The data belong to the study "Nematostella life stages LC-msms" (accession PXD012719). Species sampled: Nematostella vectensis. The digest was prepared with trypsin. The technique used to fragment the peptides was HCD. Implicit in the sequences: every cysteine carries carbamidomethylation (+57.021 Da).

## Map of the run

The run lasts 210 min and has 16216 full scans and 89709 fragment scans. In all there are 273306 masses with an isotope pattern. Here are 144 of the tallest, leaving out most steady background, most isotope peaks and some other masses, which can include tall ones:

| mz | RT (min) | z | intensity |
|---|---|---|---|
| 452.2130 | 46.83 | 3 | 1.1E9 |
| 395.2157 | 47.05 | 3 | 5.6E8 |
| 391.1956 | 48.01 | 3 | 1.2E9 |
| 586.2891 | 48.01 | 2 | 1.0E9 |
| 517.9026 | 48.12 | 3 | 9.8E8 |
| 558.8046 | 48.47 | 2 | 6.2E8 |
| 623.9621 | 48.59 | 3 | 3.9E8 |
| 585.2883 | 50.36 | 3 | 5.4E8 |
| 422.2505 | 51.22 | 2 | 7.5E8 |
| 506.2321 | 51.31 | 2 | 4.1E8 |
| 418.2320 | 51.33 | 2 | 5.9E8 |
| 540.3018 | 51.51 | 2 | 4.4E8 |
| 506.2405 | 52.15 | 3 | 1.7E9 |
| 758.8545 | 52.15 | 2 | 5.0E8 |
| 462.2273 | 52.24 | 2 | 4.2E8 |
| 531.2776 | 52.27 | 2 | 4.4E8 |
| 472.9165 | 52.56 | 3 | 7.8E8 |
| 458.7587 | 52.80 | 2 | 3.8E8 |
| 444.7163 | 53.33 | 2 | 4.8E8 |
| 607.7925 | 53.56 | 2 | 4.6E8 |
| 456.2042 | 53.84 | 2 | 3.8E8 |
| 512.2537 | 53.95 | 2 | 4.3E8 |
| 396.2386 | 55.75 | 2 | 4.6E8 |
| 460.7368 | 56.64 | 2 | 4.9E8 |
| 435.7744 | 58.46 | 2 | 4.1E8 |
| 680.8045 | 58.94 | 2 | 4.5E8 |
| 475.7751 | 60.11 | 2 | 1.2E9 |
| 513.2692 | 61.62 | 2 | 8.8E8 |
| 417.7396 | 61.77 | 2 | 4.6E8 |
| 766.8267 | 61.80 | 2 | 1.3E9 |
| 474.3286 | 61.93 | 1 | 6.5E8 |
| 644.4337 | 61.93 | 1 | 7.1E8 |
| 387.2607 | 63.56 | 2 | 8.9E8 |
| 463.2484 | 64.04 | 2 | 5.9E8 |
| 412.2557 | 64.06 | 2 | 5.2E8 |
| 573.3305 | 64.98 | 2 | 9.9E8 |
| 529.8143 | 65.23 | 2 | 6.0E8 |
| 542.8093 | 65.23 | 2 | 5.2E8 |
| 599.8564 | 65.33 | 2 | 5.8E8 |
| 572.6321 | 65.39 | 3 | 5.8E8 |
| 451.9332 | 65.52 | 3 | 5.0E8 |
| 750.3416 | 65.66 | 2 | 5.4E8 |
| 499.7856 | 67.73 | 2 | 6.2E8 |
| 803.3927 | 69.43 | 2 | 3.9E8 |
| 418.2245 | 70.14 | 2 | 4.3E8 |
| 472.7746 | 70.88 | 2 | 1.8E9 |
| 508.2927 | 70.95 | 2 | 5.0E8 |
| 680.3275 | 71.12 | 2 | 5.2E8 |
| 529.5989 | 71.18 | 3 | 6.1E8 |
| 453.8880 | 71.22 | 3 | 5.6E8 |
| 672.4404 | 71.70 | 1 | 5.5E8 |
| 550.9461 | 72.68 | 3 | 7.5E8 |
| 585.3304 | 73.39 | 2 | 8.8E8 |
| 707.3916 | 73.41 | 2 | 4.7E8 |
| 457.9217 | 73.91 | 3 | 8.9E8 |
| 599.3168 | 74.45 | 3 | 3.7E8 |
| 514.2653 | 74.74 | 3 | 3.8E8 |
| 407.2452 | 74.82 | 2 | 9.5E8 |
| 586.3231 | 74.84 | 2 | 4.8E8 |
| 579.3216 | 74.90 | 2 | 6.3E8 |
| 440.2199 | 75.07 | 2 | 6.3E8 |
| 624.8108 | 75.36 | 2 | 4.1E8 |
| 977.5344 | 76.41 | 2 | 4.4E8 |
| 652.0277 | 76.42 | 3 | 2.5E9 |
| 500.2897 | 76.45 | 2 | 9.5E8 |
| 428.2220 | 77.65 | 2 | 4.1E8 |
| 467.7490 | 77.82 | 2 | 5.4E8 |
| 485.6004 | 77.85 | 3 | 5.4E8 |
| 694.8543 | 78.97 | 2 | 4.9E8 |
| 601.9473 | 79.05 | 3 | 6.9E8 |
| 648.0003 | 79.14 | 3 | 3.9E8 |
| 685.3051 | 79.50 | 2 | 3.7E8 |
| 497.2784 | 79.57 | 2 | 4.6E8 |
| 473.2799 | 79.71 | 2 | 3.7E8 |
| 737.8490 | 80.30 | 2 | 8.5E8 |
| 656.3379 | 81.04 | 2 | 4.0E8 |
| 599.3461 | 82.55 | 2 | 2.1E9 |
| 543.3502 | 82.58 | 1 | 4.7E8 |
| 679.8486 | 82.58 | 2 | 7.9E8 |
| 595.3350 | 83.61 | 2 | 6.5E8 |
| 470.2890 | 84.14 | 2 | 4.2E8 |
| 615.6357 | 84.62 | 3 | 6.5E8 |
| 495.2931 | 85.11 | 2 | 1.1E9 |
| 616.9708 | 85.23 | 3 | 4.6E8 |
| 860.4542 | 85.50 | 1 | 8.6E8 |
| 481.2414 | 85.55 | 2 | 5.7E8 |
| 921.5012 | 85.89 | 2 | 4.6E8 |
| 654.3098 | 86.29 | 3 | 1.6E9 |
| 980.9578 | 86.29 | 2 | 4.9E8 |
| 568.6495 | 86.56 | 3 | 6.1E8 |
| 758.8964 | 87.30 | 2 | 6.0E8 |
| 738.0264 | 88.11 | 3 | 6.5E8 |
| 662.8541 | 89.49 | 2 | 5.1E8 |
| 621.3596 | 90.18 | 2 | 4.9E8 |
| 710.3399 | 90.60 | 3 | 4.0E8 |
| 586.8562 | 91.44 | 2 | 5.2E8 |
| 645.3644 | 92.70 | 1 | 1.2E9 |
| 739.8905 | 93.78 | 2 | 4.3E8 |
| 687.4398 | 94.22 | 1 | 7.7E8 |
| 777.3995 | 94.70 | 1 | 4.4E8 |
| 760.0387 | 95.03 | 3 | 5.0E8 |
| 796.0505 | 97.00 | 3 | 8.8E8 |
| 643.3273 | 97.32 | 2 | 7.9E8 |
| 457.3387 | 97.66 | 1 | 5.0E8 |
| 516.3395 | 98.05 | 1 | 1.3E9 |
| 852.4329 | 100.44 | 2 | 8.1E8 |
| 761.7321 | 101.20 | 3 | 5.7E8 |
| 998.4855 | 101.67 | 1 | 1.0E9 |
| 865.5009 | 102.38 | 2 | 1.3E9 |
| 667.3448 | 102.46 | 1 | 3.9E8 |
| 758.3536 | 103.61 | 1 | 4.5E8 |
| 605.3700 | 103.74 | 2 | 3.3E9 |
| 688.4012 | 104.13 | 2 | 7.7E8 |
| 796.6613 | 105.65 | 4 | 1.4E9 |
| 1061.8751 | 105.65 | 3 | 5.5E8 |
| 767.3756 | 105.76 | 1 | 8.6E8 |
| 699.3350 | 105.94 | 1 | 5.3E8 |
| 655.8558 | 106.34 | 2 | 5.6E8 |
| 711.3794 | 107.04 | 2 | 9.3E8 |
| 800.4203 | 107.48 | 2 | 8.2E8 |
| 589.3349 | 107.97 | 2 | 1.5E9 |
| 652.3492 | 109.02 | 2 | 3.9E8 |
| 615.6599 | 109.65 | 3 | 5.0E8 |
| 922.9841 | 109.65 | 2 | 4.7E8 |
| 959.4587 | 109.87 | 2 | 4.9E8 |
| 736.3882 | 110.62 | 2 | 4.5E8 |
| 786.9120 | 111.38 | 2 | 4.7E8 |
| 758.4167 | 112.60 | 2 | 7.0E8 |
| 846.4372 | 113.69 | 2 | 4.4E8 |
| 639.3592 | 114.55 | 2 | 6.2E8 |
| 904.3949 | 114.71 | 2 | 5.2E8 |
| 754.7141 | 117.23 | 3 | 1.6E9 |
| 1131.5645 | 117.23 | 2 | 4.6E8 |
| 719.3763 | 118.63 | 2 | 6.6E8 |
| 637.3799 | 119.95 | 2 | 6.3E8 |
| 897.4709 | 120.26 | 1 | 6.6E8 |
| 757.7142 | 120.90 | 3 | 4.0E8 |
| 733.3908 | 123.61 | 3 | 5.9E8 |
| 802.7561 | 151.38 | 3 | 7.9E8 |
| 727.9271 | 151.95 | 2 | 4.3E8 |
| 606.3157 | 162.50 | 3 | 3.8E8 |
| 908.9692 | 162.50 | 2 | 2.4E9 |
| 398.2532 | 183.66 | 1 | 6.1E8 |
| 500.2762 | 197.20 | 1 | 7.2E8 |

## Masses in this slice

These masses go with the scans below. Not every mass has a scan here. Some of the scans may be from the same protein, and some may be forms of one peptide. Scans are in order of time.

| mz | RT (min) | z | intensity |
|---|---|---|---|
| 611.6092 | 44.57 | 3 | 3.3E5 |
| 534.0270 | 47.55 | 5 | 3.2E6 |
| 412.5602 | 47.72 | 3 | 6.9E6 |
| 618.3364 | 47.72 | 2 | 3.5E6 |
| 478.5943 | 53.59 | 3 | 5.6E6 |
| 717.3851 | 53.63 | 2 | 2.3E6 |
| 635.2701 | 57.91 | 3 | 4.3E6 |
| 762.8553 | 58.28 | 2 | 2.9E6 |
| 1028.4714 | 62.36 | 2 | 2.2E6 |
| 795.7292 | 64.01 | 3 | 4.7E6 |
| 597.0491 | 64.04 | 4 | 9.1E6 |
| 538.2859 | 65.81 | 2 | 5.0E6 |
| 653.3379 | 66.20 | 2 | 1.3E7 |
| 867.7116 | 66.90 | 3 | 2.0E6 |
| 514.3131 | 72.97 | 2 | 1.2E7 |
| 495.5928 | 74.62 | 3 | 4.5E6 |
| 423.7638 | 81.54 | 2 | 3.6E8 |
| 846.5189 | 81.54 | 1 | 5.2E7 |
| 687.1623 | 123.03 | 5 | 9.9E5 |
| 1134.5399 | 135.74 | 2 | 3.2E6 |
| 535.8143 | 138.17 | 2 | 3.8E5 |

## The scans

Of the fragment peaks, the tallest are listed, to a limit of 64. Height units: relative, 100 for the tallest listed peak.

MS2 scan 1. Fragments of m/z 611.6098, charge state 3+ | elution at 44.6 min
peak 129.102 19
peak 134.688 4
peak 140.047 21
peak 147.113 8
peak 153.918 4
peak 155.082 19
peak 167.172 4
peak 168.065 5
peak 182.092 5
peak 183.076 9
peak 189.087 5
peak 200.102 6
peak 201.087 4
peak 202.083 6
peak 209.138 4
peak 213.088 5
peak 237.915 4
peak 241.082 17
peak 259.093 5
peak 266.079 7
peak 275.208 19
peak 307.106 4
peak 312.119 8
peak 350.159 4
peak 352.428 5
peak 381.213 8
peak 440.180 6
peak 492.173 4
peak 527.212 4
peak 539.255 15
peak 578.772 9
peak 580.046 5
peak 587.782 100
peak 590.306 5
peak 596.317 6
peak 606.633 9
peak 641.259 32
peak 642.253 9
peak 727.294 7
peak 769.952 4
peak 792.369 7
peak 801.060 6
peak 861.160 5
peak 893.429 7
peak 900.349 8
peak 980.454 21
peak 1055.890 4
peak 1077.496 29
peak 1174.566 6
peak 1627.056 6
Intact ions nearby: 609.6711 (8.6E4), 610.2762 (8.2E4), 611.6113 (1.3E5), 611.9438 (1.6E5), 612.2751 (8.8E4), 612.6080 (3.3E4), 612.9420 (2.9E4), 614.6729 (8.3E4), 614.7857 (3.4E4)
Ion assignments:
129.102,y1-H2O
147.113,y1
182.092,b2-H2O
183.076,b2-NH3
189.087,internal ST
200.102,b2
201.087,internal AE
202.083,internal SN
241.082,internal EE-H2O
259.093,internal EE
275.208,y2
312.119,b3-NH3
440.180,b4-H2O
527.212,b5-H2O
539.255,y10 2+
578.772,y11-H2O 2+
587.782,y11 2+
641.259,b6-H2O
792.369,y7
893.429,y8
980.454,y9
1077.496,y10
1174.566,y11
Leading candidate: QAEESNPPSTSADEDKK
Match probability: 0.99
Other possibilities: none in contention
Protein: Uncharacterized protein (NEMVEDRAFT_v1g245286, A7SHE4)

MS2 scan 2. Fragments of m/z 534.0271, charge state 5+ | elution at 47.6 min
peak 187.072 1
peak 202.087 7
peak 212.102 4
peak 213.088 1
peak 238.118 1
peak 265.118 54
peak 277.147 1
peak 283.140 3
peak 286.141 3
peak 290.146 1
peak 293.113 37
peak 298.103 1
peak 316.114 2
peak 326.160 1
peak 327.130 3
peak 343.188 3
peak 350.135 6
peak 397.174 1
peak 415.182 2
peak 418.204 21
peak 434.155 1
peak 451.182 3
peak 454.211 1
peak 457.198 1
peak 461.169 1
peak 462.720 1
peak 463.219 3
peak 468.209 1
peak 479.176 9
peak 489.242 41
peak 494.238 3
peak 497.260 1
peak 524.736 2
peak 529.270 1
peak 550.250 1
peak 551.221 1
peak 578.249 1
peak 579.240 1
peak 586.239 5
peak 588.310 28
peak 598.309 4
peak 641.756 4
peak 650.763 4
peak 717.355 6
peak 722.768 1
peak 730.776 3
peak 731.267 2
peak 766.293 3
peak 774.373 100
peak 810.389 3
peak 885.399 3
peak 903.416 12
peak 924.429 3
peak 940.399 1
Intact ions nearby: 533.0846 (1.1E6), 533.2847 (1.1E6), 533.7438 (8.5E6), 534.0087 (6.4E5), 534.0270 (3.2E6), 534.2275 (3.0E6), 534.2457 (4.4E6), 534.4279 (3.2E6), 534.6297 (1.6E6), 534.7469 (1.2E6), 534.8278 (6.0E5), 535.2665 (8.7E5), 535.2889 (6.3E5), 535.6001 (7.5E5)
Ion assignments: no ion series assigned
Leading candidate: no reliable match
Seems to contain ions of: YEGEVAGADR (2+), giving y2 290.146, b2 293.113, b3 350.135, y4 418.204, b4 479.176, y5 489.242, b5 578.249, y6 588.310, y7 717.355, y8 774.373, y9 903.416

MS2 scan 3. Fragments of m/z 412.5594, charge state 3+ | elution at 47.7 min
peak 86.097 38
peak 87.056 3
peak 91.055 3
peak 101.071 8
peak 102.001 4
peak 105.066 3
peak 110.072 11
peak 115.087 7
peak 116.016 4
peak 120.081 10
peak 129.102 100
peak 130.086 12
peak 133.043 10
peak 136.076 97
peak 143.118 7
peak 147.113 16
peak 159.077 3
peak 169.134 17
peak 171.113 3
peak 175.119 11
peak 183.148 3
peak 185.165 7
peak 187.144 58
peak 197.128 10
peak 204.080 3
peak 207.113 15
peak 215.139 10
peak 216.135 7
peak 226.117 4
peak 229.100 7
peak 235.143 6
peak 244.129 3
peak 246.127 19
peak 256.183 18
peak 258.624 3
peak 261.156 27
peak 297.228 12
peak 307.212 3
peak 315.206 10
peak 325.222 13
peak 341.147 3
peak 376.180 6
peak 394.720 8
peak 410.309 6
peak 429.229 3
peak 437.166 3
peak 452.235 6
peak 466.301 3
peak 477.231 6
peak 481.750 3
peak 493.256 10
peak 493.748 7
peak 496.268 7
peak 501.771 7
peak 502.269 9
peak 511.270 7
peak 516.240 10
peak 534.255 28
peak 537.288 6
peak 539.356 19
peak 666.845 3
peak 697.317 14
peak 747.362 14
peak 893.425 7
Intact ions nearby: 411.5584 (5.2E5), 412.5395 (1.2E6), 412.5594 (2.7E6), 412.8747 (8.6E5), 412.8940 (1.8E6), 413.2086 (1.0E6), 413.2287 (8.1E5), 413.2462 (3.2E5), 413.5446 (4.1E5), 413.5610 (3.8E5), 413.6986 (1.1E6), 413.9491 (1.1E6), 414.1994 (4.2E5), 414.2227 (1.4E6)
Ion assignments:
86.097,L/I immonium
87.056,N immonium
129.102,y1-H2O
130.086,y1-NH3
136.076,Y immonium
147.113,y1
159.077,internal GT
187.144,a2
197.128,b2-H2O
215.139,b2
244.129,y2-NH3
258.624,y5-H2O 2+
261.156,y2
325.222,b3-H2O
376.180,y3
437.166,internal YGTD
477.231,y4
502.269,y9-H2O 2+
511.270,y9 2+
516.240,y5-H2O
534.255,y5
539.356,b5
697.317,y6
Leading candidate: TLKPVYGTDNK
Match probability: 0.99
Other possibilities: none in contention
Protein: Kazal-like domain-containing protein (NEMVEDRAFT_v1g107508, A7S7B8)

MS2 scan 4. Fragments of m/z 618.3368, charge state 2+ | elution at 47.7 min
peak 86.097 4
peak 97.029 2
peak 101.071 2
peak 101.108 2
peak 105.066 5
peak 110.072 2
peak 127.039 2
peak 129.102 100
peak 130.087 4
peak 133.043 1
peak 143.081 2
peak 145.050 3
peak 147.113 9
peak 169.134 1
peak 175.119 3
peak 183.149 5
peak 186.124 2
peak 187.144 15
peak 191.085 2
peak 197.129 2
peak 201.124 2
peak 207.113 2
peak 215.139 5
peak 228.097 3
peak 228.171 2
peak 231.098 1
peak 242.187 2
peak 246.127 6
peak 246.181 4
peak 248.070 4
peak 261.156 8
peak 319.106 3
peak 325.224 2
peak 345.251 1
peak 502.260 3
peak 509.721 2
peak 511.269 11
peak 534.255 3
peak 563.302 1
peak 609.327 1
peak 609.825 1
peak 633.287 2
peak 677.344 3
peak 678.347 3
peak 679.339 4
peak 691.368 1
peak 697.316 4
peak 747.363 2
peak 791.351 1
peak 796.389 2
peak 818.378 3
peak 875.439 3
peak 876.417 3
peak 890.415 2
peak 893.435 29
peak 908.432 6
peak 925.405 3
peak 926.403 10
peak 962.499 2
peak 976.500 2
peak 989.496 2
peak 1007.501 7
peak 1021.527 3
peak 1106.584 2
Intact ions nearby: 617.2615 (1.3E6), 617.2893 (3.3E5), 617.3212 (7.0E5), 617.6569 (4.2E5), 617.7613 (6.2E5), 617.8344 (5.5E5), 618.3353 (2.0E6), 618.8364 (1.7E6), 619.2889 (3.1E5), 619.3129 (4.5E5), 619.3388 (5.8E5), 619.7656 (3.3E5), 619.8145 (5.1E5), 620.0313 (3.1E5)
The same neutral mass as scan 3, in a different charge state and at about the same time. The peaks in common include that scan's b2, y1, y2, y5, y6 and y9 2+.
Ion assignments:
86.097,L/I immonium
101.108,K immonium
129.102,y1-H2O
130.087,y1-NH3
147.113,y1
187.144,a2
197.129,b2-H2O
215.139,b2
261.156,y2
325.224,b3-H2O
502.260,y9-H2O 2+
511.269,y9 2+
534.255,y5
609.327,precursor-H2O 2+
609.825,precursor-NH3 2+
633.287,internal PVYGTD
697.316,y6
796.389,y7
876.417,y8-NH3
893.435,y8
1021.527,y9
Leading candidate: TLKPVYGTDNK
Match probability: 0.99
Other possibilities: none in contention
Protein: Kazal-like domain-containing protein (NEMVEDRAFT_v1g107508, A7S7B8)

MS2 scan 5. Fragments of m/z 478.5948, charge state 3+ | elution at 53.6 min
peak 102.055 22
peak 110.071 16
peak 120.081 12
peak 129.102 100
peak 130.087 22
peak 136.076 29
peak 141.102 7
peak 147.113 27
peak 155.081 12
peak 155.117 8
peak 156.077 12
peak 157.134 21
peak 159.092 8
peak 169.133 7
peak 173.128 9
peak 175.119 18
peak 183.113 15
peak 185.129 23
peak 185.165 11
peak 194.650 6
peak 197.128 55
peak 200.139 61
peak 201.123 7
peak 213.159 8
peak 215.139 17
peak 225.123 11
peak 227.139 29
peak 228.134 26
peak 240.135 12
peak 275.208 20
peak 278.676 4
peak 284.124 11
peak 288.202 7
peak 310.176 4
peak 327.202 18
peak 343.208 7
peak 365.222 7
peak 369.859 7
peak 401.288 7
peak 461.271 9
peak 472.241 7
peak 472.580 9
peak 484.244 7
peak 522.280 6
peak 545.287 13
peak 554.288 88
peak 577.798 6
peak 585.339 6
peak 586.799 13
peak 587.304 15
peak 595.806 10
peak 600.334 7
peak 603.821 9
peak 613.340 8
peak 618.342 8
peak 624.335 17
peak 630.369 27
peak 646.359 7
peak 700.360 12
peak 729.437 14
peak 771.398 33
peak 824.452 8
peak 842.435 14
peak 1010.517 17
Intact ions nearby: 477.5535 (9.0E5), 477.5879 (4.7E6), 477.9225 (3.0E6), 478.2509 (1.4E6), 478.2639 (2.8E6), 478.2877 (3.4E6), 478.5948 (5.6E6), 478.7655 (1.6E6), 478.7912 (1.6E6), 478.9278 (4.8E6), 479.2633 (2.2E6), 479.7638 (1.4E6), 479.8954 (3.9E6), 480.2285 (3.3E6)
Ion assignments:
102.055,E immonium
129.102,y1-H2O
130.087,y1-NH3
136.076,Y immonium
147.113,y1
200.139,a2
228.134,b2
275.208,y2
284.124,internal PGE
310.176,b3-NH3
327.202,b3
369.859,y10 3+
461.271,y4
484.244,internal PGETV
545.287,y10-H2O 2+
554.288,y10 2+
603.821,y11 2+
624.335,y5
824.452,y7
1010.517,y9
Leading candidate: NLVPGETVYGEKK
Match probability: 0.98
Other possibilities: none in contention
Protein: rRNA 2'-O-methyltransferase fibrillarin (NEMVEDRAFT_v1g186929, A7S8G2)

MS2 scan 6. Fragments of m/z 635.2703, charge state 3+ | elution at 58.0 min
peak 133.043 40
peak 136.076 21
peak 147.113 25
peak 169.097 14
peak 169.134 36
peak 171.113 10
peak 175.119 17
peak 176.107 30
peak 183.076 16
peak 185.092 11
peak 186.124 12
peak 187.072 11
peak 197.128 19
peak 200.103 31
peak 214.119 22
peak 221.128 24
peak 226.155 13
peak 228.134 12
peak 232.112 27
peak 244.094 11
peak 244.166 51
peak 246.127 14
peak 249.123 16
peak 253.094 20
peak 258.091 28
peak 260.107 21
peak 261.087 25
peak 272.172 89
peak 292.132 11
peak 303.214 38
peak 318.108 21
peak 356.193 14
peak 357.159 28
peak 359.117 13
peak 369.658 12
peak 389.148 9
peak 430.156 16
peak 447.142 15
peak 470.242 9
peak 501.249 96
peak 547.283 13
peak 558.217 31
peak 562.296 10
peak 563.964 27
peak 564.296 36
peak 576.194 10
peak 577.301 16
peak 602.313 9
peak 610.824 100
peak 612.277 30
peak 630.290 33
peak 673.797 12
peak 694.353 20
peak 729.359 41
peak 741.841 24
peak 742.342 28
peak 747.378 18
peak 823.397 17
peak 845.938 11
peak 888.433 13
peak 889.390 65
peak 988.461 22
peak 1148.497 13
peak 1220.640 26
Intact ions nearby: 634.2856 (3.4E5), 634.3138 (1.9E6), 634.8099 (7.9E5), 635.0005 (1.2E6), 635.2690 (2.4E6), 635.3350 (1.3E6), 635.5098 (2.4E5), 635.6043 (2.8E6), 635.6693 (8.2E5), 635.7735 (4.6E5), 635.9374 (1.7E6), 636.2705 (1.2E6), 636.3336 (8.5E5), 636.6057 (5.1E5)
Ion assignments:
133.043,C(cam) immonium
147.113,y1
183.076,b2-NH3
200.103,b2
226.155,y2-H2O
244.166,y2
359.117,internal QDD
389.148,internal CVE
430.156,b4
501.249,y4
558.217,b5
612.277,y5-H2O
630.290,y5
673.797,y11 2+
729.359,y6
889.390,y7
988.461,y8
1148.497,y9
Leading candidate: AQDDQPTCVCVEPCPK
Match probability: 0.99
Other possibilities: none in contention
Protein: Kazal-like domain-containing protein (NEMVEDRAFT_v1g107508, A7S7B8)

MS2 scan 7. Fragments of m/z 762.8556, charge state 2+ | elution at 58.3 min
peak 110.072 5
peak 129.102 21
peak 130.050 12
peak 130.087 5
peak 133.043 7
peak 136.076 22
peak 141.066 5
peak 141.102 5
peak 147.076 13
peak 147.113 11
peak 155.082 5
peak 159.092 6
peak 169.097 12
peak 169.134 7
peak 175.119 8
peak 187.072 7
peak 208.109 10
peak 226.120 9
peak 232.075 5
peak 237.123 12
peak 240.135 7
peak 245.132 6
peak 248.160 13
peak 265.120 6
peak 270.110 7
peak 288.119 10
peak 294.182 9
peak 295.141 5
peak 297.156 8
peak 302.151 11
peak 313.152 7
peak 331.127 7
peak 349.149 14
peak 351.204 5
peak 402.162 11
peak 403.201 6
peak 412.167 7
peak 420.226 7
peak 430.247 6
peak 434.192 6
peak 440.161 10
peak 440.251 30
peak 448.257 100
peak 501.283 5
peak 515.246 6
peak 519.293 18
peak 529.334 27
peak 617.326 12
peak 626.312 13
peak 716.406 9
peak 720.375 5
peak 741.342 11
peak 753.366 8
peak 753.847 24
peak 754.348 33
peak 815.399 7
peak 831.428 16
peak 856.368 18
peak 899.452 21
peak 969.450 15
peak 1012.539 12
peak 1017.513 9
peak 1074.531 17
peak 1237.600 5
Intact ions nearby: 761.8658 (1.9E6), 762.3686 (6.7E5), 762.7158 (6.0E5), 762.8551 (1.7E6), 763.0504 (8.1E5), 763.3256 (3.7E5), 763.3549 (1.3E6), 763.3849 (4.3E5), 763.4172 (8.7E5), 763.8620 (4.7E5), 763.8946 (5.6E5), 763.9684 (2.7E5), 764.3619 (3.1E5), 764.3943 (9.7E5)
Ion assignments: no ion series assigned
Leading candidate: no reliable match

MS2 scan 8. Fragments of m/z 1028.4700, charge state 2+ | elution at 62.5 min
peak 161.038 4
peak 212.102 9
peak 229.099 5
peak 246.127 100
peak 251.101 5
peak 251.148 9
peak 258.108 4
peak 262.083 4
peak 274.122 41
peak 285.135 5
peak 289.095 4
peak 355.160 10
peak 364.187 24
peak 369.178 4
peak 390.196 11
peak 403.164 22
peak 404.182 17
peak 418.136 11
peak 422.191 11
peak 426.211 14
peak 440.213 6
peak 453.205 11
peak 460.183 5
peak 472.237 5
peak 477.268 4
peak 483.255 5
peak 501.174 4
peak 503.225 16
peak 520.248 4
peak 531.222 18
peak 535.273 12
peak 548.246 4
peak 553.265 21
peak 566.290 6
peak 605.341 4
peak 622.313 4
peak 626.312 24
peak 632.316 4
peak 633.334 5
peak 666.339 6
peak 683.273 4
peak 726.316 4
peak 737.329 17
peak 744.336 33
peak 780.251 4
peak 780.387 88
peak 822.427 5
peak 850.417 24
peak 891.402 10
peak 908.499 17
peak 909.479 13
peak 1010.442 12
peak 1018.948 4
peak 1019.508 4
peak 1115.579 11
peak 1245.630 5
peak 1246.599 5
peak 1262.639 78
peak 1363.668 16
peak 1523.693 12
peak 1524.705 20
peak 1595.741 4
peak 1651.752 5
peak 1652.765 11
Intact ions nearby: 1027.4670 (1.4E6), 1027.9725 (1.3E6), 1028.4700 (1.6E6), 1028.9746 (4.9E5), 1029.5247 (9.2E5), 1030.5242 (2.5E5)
Ion assignments: no ion series assigned
Leading candidate: none found

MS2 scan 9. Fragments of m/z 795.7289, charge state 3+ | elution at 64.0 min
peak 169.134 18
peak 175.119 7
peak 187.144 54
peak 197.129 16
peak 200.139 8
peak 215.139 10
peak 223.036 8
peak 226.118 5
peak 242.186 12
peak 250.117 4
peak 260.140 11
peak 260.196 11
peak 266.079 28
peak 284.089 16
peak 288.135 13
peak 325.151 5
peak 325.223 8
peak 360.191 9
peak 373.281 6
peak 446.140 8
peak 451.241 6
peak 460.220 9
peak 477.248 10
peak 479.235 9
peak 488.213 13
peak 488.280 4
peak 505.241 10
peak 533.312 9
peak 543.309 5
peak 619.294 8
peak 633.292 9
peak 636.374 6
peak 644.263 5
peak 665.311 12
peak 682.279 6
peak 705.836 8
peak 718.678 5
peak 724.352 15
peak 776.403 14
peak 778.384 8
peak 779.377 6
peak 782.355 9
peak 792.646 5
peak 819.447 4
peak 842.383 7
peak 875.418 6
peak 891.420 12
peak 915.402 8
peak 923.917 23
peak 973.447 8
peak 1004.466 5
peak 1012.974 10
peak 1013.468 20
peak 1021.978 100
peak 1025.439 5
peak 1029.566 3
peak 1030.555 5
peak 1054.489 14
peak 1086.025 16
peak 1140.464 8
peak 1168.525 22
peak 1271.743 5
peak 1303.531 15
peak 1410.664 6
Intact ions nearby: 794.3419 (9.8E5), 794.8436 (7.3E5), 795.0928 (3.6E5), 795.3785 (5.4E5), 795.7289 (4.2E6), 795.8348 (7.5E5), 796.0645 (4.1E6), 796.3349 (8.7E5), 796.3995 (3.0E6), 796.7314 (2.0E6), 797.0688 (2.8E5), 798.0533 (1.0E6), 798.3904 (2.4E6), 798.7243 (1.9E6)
Compared with scan 4, the neutral mass is about 1149.51 Da heavier. The peaks in common include that scan's b2. Moved by the same mass, divided by the ion's charge: that scan's y2 to 1410.664 (y11 here), y9 2+ to 1086.025 (y18 2+ here).
Ion assignments:
187.144,y3 2+
197.129,b2-H2O
215.139,b2
242.186,y2-H2O
260.196,y2
325.223,b3-H2O
360.191,internal PVY
373.281,y3
533.312,y4
633.292,internal PVYGTD
705.836,y11 2+
724.352,y18 3+
776.403,y6
842.383,y14 2+
891.420,y7
915.402,y15-NH3 2+
923.917,y15 2+
973.447,y16 2+
1012.974,y17-H2O 2+
1013.468,y17-NH3 2+
1021.978,y17 2+
1054.489,y8
1086.025,y18 2+
1168.525,y9
1410.664,y11
Leading candidate: TLKPVYGTDNKNYDNECLLK
Match probability: 0.99
Other possibilities: none in contention
Protein: Kazal-like domain-containing protein (NEMVEDRAFT_v1g107508, A7S7B8)

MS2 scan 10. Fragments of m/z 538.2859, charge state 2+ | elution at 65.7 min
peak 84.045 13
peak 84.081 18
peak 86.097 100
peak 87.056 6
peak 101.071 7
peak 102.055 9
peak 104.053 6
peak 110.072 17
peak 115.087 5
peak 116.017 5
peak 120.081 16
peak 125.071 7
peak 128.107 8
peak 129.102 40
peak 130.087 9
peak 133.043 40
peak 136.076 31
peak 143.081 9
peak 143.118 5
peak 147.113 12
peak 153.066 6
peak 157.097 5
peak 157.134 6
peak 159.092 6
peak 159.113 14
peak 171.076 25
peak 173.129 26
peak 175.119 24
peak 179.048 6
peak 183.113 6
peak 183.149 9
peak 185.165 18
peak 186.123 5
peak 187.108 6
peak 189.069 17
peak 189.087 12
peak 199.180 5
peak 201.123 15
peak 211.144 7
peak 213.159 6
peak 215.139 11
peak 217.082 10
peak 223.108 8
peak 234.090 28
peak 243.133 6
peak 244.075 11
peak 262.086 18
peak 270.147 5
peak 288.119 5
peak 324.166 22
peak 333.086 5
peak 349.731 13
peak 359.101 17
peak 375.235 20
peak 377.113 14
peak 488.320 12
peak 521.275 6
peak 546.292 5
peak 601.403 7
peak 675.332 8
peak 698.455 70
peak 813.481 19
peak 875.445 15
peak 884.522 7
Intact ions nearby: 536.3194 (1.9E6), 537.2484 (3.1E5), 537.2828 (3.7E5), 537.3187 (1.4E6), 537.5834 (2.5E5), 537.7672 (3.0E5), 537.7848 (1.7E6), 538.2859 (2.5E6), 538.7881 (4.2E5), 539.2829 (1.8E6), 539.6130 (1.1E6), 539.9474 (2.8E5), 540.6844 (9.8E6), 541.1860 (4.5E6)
Ion assignments:
86.097,L/I immonium
133.043,a1
173.129,internal TV-CO
175.119,y1
183.113,internal TV-H2O
183.149,internal PL-CO
189.087,internal TD-CO
201.123,internal TV
211.144,internal PL
215.139,internal IT
217.082,internal TD
234.090,a2
244.075,b2-H2O
262.086,b2
349.731,y6 2+
359.101,b3-H2O
375.235,y3
377.113,b3
488.320,y4
601.403,y5
698.455,y6
813.481,y7
Leading candidate: CTDPLITVR selected as M+1
Match probability: 0.90
Other possibilities: VTSLEEELR - 0.05
More than one sequence is compatible with the scan.

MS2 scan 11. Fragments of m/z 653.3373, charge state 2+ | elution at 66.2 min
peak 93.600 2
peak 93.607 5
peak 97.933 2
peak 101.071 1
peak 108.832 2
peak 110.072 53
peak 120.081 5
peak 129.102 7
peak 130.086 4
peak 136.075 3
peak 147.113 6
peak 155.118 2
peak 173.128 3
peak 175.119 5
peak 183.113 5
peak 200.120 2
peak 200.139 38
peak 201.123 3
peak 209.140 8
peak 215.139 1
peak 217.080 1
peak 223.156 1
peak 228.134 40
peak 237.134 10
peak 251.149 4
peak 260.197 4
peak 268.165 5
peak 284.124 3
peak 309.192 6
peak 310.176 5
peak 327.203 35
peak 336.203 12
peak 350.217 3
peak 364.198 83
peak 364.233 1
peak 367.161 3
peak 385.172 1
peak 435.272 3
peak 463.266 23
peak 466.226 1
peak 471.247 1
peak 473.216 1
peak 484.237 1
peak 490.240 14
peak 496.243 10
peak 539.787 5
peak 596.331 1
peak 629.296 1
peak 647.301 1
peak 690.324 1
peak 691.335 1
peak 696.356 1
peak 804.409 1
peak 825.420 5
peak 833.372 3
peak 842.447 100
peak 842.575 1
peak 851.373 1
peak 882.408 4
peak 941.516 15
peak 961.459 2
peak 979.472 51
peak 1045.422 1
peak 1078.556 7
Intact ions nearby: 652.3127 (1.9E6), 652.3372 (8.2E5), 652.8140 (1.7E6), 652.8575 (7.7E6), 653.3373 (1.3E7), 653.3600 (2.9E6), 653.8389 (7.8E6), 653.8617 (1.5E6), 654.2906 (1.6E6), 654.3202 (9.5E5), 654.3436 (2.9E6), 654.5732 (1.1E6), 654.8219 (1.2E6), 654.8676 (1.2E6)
Relative to scan 5, the neutral mass is about 128.10 Da lighter. The peaks in common include that scan's b2, b3 and y1. Shifted by that mass, divided by the ion's charge: that scan's y5 to 496.243 (y4 here), y7 to 696.356 (y6 here), y10 2+ to 490.240 (y9 2+ here).
Ion assignments:
129.102,y1-H2O
130.086,y1-NH3
136.075,Y immonium
147.113,y1
200.139,a2
228.134,b2
284.124,internal PGE
309.192,b3-H2O
310.176,b3-NH3
327.203,b3
385.172,internal PGET
463.266,b5-H2O
484.237,internal PGETV
490.240,y9 2+
496.243,y4
647.301,internal PGETVY
696.356,y6
961.459,y9-H2O
979.472,y9
Leading candidate: NLVPGETVYGEK
Match probability: 0.90
Other possibilities: none in contention
Protein: rRNA 2'-O-methyltransferase fibrillarin (NEMVEDRAFT_v1g186929, A7S8G2)

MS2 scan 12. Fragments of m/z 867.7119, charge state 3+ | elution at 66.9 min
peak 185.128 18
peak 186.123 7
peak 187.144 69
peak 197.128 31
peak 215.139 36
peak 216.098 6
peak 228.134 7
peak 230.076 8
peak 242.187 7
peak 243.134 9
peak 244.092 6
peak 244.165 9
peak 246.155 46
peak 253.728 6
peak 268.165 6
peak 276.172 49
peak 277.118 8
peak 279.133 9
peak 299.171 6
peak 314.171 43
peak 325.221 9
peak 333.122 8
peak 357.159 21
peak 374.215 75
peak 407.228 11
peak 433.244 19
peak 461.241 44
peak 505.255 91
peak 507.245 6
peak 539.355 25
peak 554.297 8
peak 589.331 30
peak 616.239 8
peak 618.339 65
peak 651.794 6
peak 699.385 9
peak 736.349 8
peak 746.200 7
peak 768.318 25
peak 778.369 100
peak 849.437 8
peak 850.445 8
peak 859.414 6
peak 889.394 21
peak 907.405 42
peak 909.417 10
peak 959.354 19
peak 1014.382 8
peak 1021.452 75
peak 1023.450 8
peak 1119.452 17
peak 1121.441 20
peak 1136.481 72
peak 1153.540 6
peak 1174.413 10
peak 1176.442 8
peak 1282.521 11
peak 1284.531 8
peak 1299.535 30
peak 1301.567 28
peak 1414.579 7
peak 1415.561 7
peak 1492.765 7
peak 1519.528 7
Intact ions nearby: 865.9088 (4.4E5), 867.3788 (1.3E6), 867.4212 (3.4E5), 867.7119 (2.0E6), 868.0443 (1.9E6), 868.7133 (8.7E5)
Ion assignments:
187.144,a2
197.128,b2-H2O
215.139,b2
216.098,internal NE-CO
230.076,internal DN
242.187,internal LK
244.092,internal NE
246.155,y2
325.221,b3-H2O
357.159,internal PVC
374.215,y3
505.255,y4
539.355,b5
616.239,internal PVCGSD
618.339,y5
699.385,b6
778.369,y6
889.394,y7-H2O
907.405,y7
1021.452,y8
1119.452,y9-NH3
1136.481,y9
1282.521,y10-NH3
1299.535,y10
1301.567,b12
1414.579,y11
Leading candidate: TLKPVCGSDNNDYDNECLMQAR selected as M+1
Match probability: 0.98
Other possibilities: none in contention
Protein: Kazal-like domain-containing protein (NEMVEDRAFT_v1g107508, A7S7B8)

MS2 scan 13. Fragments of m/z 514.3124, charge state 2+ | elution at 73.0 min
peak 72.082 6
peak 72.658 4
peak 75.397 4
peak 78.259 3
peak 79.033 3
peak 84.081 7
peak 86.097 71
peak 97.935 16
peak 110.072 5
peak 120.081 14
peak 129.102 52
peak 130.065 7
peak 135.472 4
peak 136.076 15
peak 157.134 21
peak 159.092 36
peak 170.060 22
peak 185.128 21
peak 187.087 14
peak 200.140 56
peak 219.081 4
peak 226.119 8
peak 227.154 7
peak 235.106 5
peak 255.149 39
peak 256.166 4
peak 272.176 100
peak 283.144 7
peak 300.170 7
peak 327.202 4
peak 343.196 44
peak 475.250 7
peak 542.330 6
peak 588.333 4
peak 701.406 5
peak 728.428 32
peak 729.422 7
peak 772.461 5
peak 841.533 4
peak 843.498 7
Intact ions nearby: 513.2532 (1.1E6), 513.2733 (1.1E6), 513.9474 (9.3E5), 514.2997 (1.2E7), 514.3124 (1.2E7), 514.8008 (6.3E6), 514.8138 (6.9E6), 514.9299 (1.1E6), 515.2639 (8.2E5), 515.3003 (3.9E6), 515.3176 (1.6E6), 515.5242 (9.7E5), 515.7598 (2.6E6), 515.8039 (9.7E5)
Ion assignments:
72.082,V immonium
84.081,K-NH3 immonium
86.097,L/I immonium
129.102,y1-H2O
157.134,a2
185.128,b2
256.166,b3
327.202,b4
343.196,y3-H2O
475.250,y5
588.333,y6
772.461,y8
843.498,y9
Leading candidate: LAAAILGGVDK
Match probability: 0.98
Other possibilities: none in contention
Protein: rRNA 2'-O-methyltransferase fibrillarin (NEMVEDRAFT_v1g186929, A7S8G2)

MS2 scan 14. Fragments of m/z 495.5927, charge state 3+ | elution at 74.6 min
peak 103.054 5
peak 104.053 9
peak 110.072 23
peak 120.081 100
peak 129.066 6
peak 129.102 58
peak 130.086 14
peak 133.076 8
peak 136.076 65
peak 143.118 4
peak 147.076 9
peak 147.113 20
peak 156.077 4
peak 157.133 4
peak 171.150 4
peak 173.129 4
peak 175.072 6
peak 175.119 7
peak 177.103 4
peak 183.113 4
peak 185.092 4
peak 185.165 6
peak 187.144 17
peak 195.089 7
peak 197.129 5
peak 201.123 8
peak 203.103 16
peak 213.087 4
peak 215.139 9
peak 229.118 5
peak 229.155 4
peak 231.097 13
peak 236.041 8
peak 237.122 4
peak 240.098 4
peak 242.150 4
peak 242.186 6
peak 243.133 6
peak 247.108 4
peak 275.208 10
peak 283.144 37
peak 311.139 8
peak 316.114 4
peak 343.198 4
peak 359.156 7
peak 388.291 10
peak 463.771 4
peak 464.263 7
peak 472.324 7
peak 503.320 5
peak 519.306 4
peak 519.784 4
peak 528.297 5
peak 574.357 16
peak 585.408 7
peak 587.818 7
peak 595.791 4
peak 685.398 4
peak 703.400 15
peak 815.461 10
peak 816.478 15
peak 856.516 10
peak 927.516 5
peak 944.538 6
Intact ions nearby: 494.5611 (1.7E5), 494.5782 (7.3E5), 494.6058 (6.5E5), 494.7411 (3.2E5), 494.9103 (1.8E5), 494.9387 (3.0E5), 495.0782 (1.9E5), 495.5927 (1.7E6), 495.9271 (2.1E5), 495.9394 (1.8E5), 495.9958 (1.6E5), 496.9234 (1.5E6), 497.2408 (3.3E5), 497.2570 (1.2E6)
Ion assignments: no ion series assigned
Leading candidate: not identified

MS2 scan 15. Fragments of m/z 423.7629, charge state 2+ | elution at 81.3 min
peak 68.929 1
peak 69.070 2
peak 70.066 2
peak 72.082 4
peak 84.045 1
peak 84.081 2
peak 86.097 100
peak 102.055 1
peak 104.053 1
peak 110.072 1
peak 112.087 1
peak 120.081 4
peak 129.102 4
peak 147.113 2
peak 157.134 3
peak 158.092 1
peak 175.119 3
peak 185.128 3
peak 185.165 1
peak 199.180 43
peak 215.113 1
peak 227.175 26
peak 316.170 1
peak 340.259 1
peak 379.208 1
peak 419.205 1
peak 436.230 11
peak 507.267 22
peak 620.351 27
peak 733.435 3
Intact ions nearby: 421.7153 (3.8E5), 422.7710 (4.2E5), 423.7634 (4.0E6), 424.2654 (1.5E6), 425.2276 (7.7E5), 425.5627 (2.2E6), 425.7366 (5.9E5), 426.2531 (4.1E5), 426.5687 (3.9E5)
Ion assignments:
86.097,L/I immonium
112.087,R-NH3 immonium
120.081,F immonium
157.134,internal IA-CO
158.092,y1-NH3
175.119,y1
185.128,internal IA
199.180,a2
215.113,y2-NH3
227.175,b2
340.259,b3
379.208,y3
419.205,y4-NH3
436.230,y4
507.267,y5
620.351,y6
733.435,y7
Leading candidate: ILIAGFGR
Match probability: 0.99
Other possibilities: none in contention
Protein: Kazal-like domain-containing protein (NEMVEDRAFT_v1g107508, A7S7B8)

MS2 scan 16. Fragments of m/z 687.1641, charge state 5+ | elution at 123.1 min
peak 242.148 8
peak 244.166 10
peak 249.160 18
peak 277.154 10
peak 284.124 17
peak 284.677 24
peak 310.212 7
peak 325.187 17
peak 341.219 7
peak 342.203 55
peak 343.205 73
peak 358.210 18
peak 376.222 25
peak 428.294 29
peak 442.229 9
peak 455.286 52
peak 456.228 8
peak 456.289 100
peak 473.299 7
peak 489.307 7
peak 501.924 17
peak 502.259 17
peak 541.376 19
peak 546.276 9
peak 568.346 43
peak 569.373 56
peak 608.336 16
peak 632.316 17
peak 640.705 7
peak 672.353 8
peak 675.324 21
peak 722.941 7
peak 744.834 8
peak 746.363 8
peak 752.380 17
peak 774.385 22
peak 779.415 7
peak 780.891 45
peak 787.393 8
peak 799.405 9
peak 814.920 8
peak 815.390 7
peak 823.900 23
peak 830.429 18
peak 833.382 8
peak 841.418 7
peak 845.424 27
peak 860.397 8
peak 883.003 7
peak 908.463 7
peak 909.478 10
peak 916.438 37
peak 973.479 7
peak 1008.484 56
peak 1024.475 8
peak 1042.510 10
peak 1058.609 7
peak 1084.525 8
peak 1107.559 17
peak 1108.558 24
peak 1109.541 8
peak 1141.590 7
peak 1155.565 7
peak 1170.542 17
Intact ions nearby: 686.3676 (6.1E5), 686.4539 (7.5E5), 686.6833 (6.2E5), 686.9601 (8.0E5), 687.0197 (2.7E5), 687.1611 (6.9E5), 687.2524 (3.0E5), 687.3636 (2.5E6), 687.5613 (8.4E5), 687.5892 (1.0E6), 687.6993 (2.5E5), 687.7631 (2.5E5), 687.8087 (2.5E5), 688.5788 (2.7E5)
Ion assignments:
242.148,internal LGA
284.124,internal GPE
358.210,b3-H2O
376.222,b3
489.307,b4
501.924,y13 3+
502.259,y13 3+ 13C
546.276,y4
675.324,y5
752.380,y13 2+
774.385,y6
780.891,y14 2+
830.429,y15 2+
845.424,y7
1008.484,y8
1107.559,y9
1108.558,y9 13C
Leading candidate: VLYLGAASGTTVSHVSDIVGPEGLVYAVEFSHR selected as M+1
Match probability: 0.90
Other possibilities: none in contention
Protein: rRNA 2'-O-methyltransferase fibrillarin (NEMVEDRAFT_v1g186929, A7S8G2)

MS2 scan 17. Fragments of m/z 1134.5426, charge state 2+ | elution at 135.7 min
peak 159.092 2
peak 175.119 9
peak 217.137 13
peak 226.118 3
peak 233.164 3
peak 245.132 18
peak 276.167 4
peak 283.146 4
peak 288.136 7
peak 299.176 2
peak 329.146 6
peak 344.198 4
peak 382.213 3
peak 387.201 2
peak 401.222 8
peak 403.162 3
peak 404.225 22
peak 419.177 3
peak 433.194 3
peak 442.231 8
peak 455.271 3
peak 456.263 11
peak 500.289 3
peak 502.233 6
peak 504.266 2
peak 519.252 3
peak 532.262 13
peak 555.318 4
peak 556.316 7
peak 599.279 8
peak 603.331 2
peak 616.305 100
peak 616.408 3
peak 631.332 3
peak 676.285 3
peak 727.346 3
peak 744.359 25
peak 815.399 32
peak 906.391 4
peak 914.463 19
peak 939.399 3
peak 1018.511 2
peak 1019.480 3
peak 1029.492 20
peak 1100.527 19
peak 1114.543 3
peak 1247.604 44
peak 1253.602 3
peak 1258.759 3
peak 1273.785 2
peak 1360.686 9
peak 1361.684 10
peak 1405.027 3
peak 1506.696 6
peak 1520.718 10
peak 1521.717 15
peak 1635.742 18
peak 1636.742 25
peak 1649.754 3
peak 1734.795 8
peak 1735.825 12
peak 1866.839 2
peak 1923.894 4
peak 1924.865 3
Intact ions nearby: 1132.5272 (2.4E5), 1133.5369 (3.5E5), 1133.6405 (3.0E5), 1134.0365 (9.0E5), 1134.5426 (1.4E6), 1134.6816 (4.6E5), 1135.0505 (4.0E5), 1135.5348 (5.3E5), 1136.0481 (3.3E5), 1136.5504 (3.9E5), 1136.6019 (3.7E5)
Ion assignments:
175.119,y1
217.137,a2
226.118,internal QP
245.132,b2
276.167,y2
288.136,internal VGM
344.198,b3
387.201,y3-NH3
401.222,b4
403.162,internal GMVD
404.225,y3
504.266,a5
519.252,y4
532.262,b5
599.279,y5-NH3
616.305,y5
631.332,b6
727.346,y6-NH3
744.359,y6
815.399,y7
906.391,b8
914.463,y8
1019.480,b9
1029.492,y9
1100.527,y10
1247.604,y11
1360.686,y12
1361.684,y12 13C
1520.718,y13
1521.717,y13 13C
1635.742,y14
1636.742,y14 13C
1734.795,y15
Leading candidate: MLVGMVDCIFADVAQPDQTR selected as M+2
Match probability: 0.99
Other possibilities: none in contention
Protein: rRNA 2'-O-methyltransferase fibrillarin (NEMVEDRAFT_v1g186929, A7S8G2)

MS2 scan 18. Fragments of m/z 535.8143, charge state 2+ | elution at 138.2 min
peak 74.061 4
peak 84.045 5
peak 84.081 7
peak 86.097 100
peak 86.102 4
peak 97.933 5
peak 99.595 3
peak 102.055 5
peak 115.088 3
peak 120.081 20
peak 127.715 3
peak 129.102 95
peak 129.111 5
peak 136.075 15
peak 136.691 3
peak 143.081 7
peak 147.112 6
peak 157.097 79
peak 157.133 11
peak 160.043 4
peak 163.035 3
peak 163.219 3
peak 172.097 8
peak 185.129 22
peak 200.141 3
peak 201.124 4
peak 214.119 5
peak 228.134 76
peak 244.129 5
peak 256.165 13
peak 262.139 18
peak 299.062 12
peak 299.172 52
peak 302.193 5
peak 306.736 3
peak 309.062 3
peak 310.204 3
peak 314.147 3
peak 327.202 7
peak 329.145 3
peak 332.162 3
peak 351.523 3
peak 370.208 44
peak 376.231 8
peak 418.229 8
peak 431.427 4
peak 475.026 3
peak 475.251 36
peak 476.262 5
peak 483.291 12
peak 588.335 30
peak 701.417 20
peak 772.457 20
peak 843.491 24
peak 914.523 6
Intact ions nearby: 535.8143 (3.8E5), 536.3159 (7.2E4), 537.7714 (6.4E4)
Relative to scan 13, the neutral mass is about 43.00 Da heavier. Recurring here: that scan's y5, y6, y8 and y9. Moved by the same mass: scan 13's b2 to 228.134, b3 to 299.172, b4 to 370.208.
Ion assignments:
84.081,K-NH3 immonium
86.097,L/I immonium
115.088,internal AA-CO
129.102,a1
143.081,internal AA
147.112,y1
157.097,b1
157.133,internal AI-CO
185.129,internal AI
200.141,a2
214.119,internal AAA
228.134,b2
244.129,y2-H2O
256.165,internal AAI
262.139,y2
299.172,b3
327.202,internal AAAI
329.145,internal GGVD
370.208,b4
418.229,y4
475.251,y5
483.291,b5
588.335,y6
701.417,y7
772.457,y8
843.491,y9
914.523,y10
Leading candidate: [Carbamyl]-LAAAILGGVDK
Match probability: 0.90
Other possibilities: none in contention
Protein: rRNA 2'-O-methyltransferase fibrillarin (NEMVEDRAFT_v1g186929, A7S8G2)

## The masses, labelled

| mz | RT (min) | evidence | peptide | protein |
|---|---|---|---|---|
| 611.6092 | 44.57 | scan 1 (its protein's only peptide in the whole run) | QAEESNPPSTSADEDKK | Uncharacterized protein (A7SHE4) (rests on one peptide) |
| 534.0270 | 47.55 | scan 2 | unlabelled | - |
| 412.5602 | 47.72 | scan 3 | TLKPVYGTDNK | Kazal-like domain-containing protein (A7S7B8) |
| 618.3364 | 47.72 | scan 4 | TLKPVYGTDNK | Kazal-like domain-containing protein (A7S7B8) |
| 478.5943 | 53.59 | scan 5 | NLVPGETVYGEKK | rRNA 2'-O-methyltransferase fibrillarin (A7S8G2) |
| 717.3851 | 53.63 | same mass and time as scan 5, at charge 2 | NLVPGETVYGEKK | rRNA 2'-O-methyltransferase fibrillarin (A7S8G2) |
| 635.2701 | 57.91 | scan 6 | AQDDQPTCVCVEPCPK | Kazal-like domain-containing protein (A7S7B8) |
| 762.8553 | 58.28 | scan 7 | unlabelled | - |
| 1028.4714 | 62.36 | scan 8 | unlabelled | - |
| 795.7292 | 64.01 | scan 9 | TLKPVYGTDNKNYDNECLLK | Kazal-like domain-containing protein (A7S7B8) |
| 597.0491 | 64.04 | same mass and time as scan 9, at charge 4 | TLKPVYGTDNKNYDNECLLK | Kazal-like domain-containing protein (A7S7B8) |
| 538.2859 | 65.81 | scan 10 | CTDPLITVR selected as M+1 | - |
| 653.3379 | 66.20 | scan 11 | NLVPGETVYGEK | rRNA 2'-O-methyltransferase fibrillarin (A7S8G2) |
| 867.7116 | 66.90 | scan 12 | TLKPVCGSDNNDYDNECLMQAR selected as M+1 | Kazal-like domain-containing protein (A7S7B8) |
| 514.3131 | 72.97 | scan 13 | LAAAILGGVDK | rRNA 2'-O-methyltransferase fibrillarin (A7S8G2) |
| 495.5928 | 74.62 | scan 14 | unlabelled | - |
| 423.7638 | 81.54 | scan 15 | ILIAGFGR | Kazal-like domain-containing protein (A7S7B8) |
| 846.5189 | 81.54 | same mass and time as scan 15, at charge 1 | ILIAGFGR | Kazal-like domain-containing protein (A7S7B8) |
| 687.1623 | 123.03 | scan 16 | VLYLGAASGTTVSHVSDIVGPEGLVYAVEFSHR selected as M+1 | rRNA 2'-O-methyltransferase fibrillarin (A7S8G2) |
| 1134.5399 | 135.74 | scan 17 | MLVGMVDCIFADVAQPDQTR selected as M+2 | rRNA 2'-O-methyltransferase fibrillarin (A7S8G2) |
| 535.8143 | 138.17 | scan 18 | [Carbamyl]-LAAAILGGVDK | rRNA 2'-O-methyltransferase fibrillarin (A7S8G2) |

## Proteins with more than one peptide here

- Scans 3, 4, 6, 9, 12 and 15: 5 peptides of Kazal-like domain-containing protein (NEMVEDRAFT_v1g107508, A7S7B8). These scans cover residues 196-231, 241-248 and 319-340 of its 450 residues.
- Scans 5, 11, 13, 16, 17 and 18: 5 peptides of rRNA 2'-O-methyltransferase fibrillarin (NEMVEDRAFT_v1g186929, A7S8G2). These scans cover residues 86-98, 122-132, 141-173 and 203-222 of its 298 residues.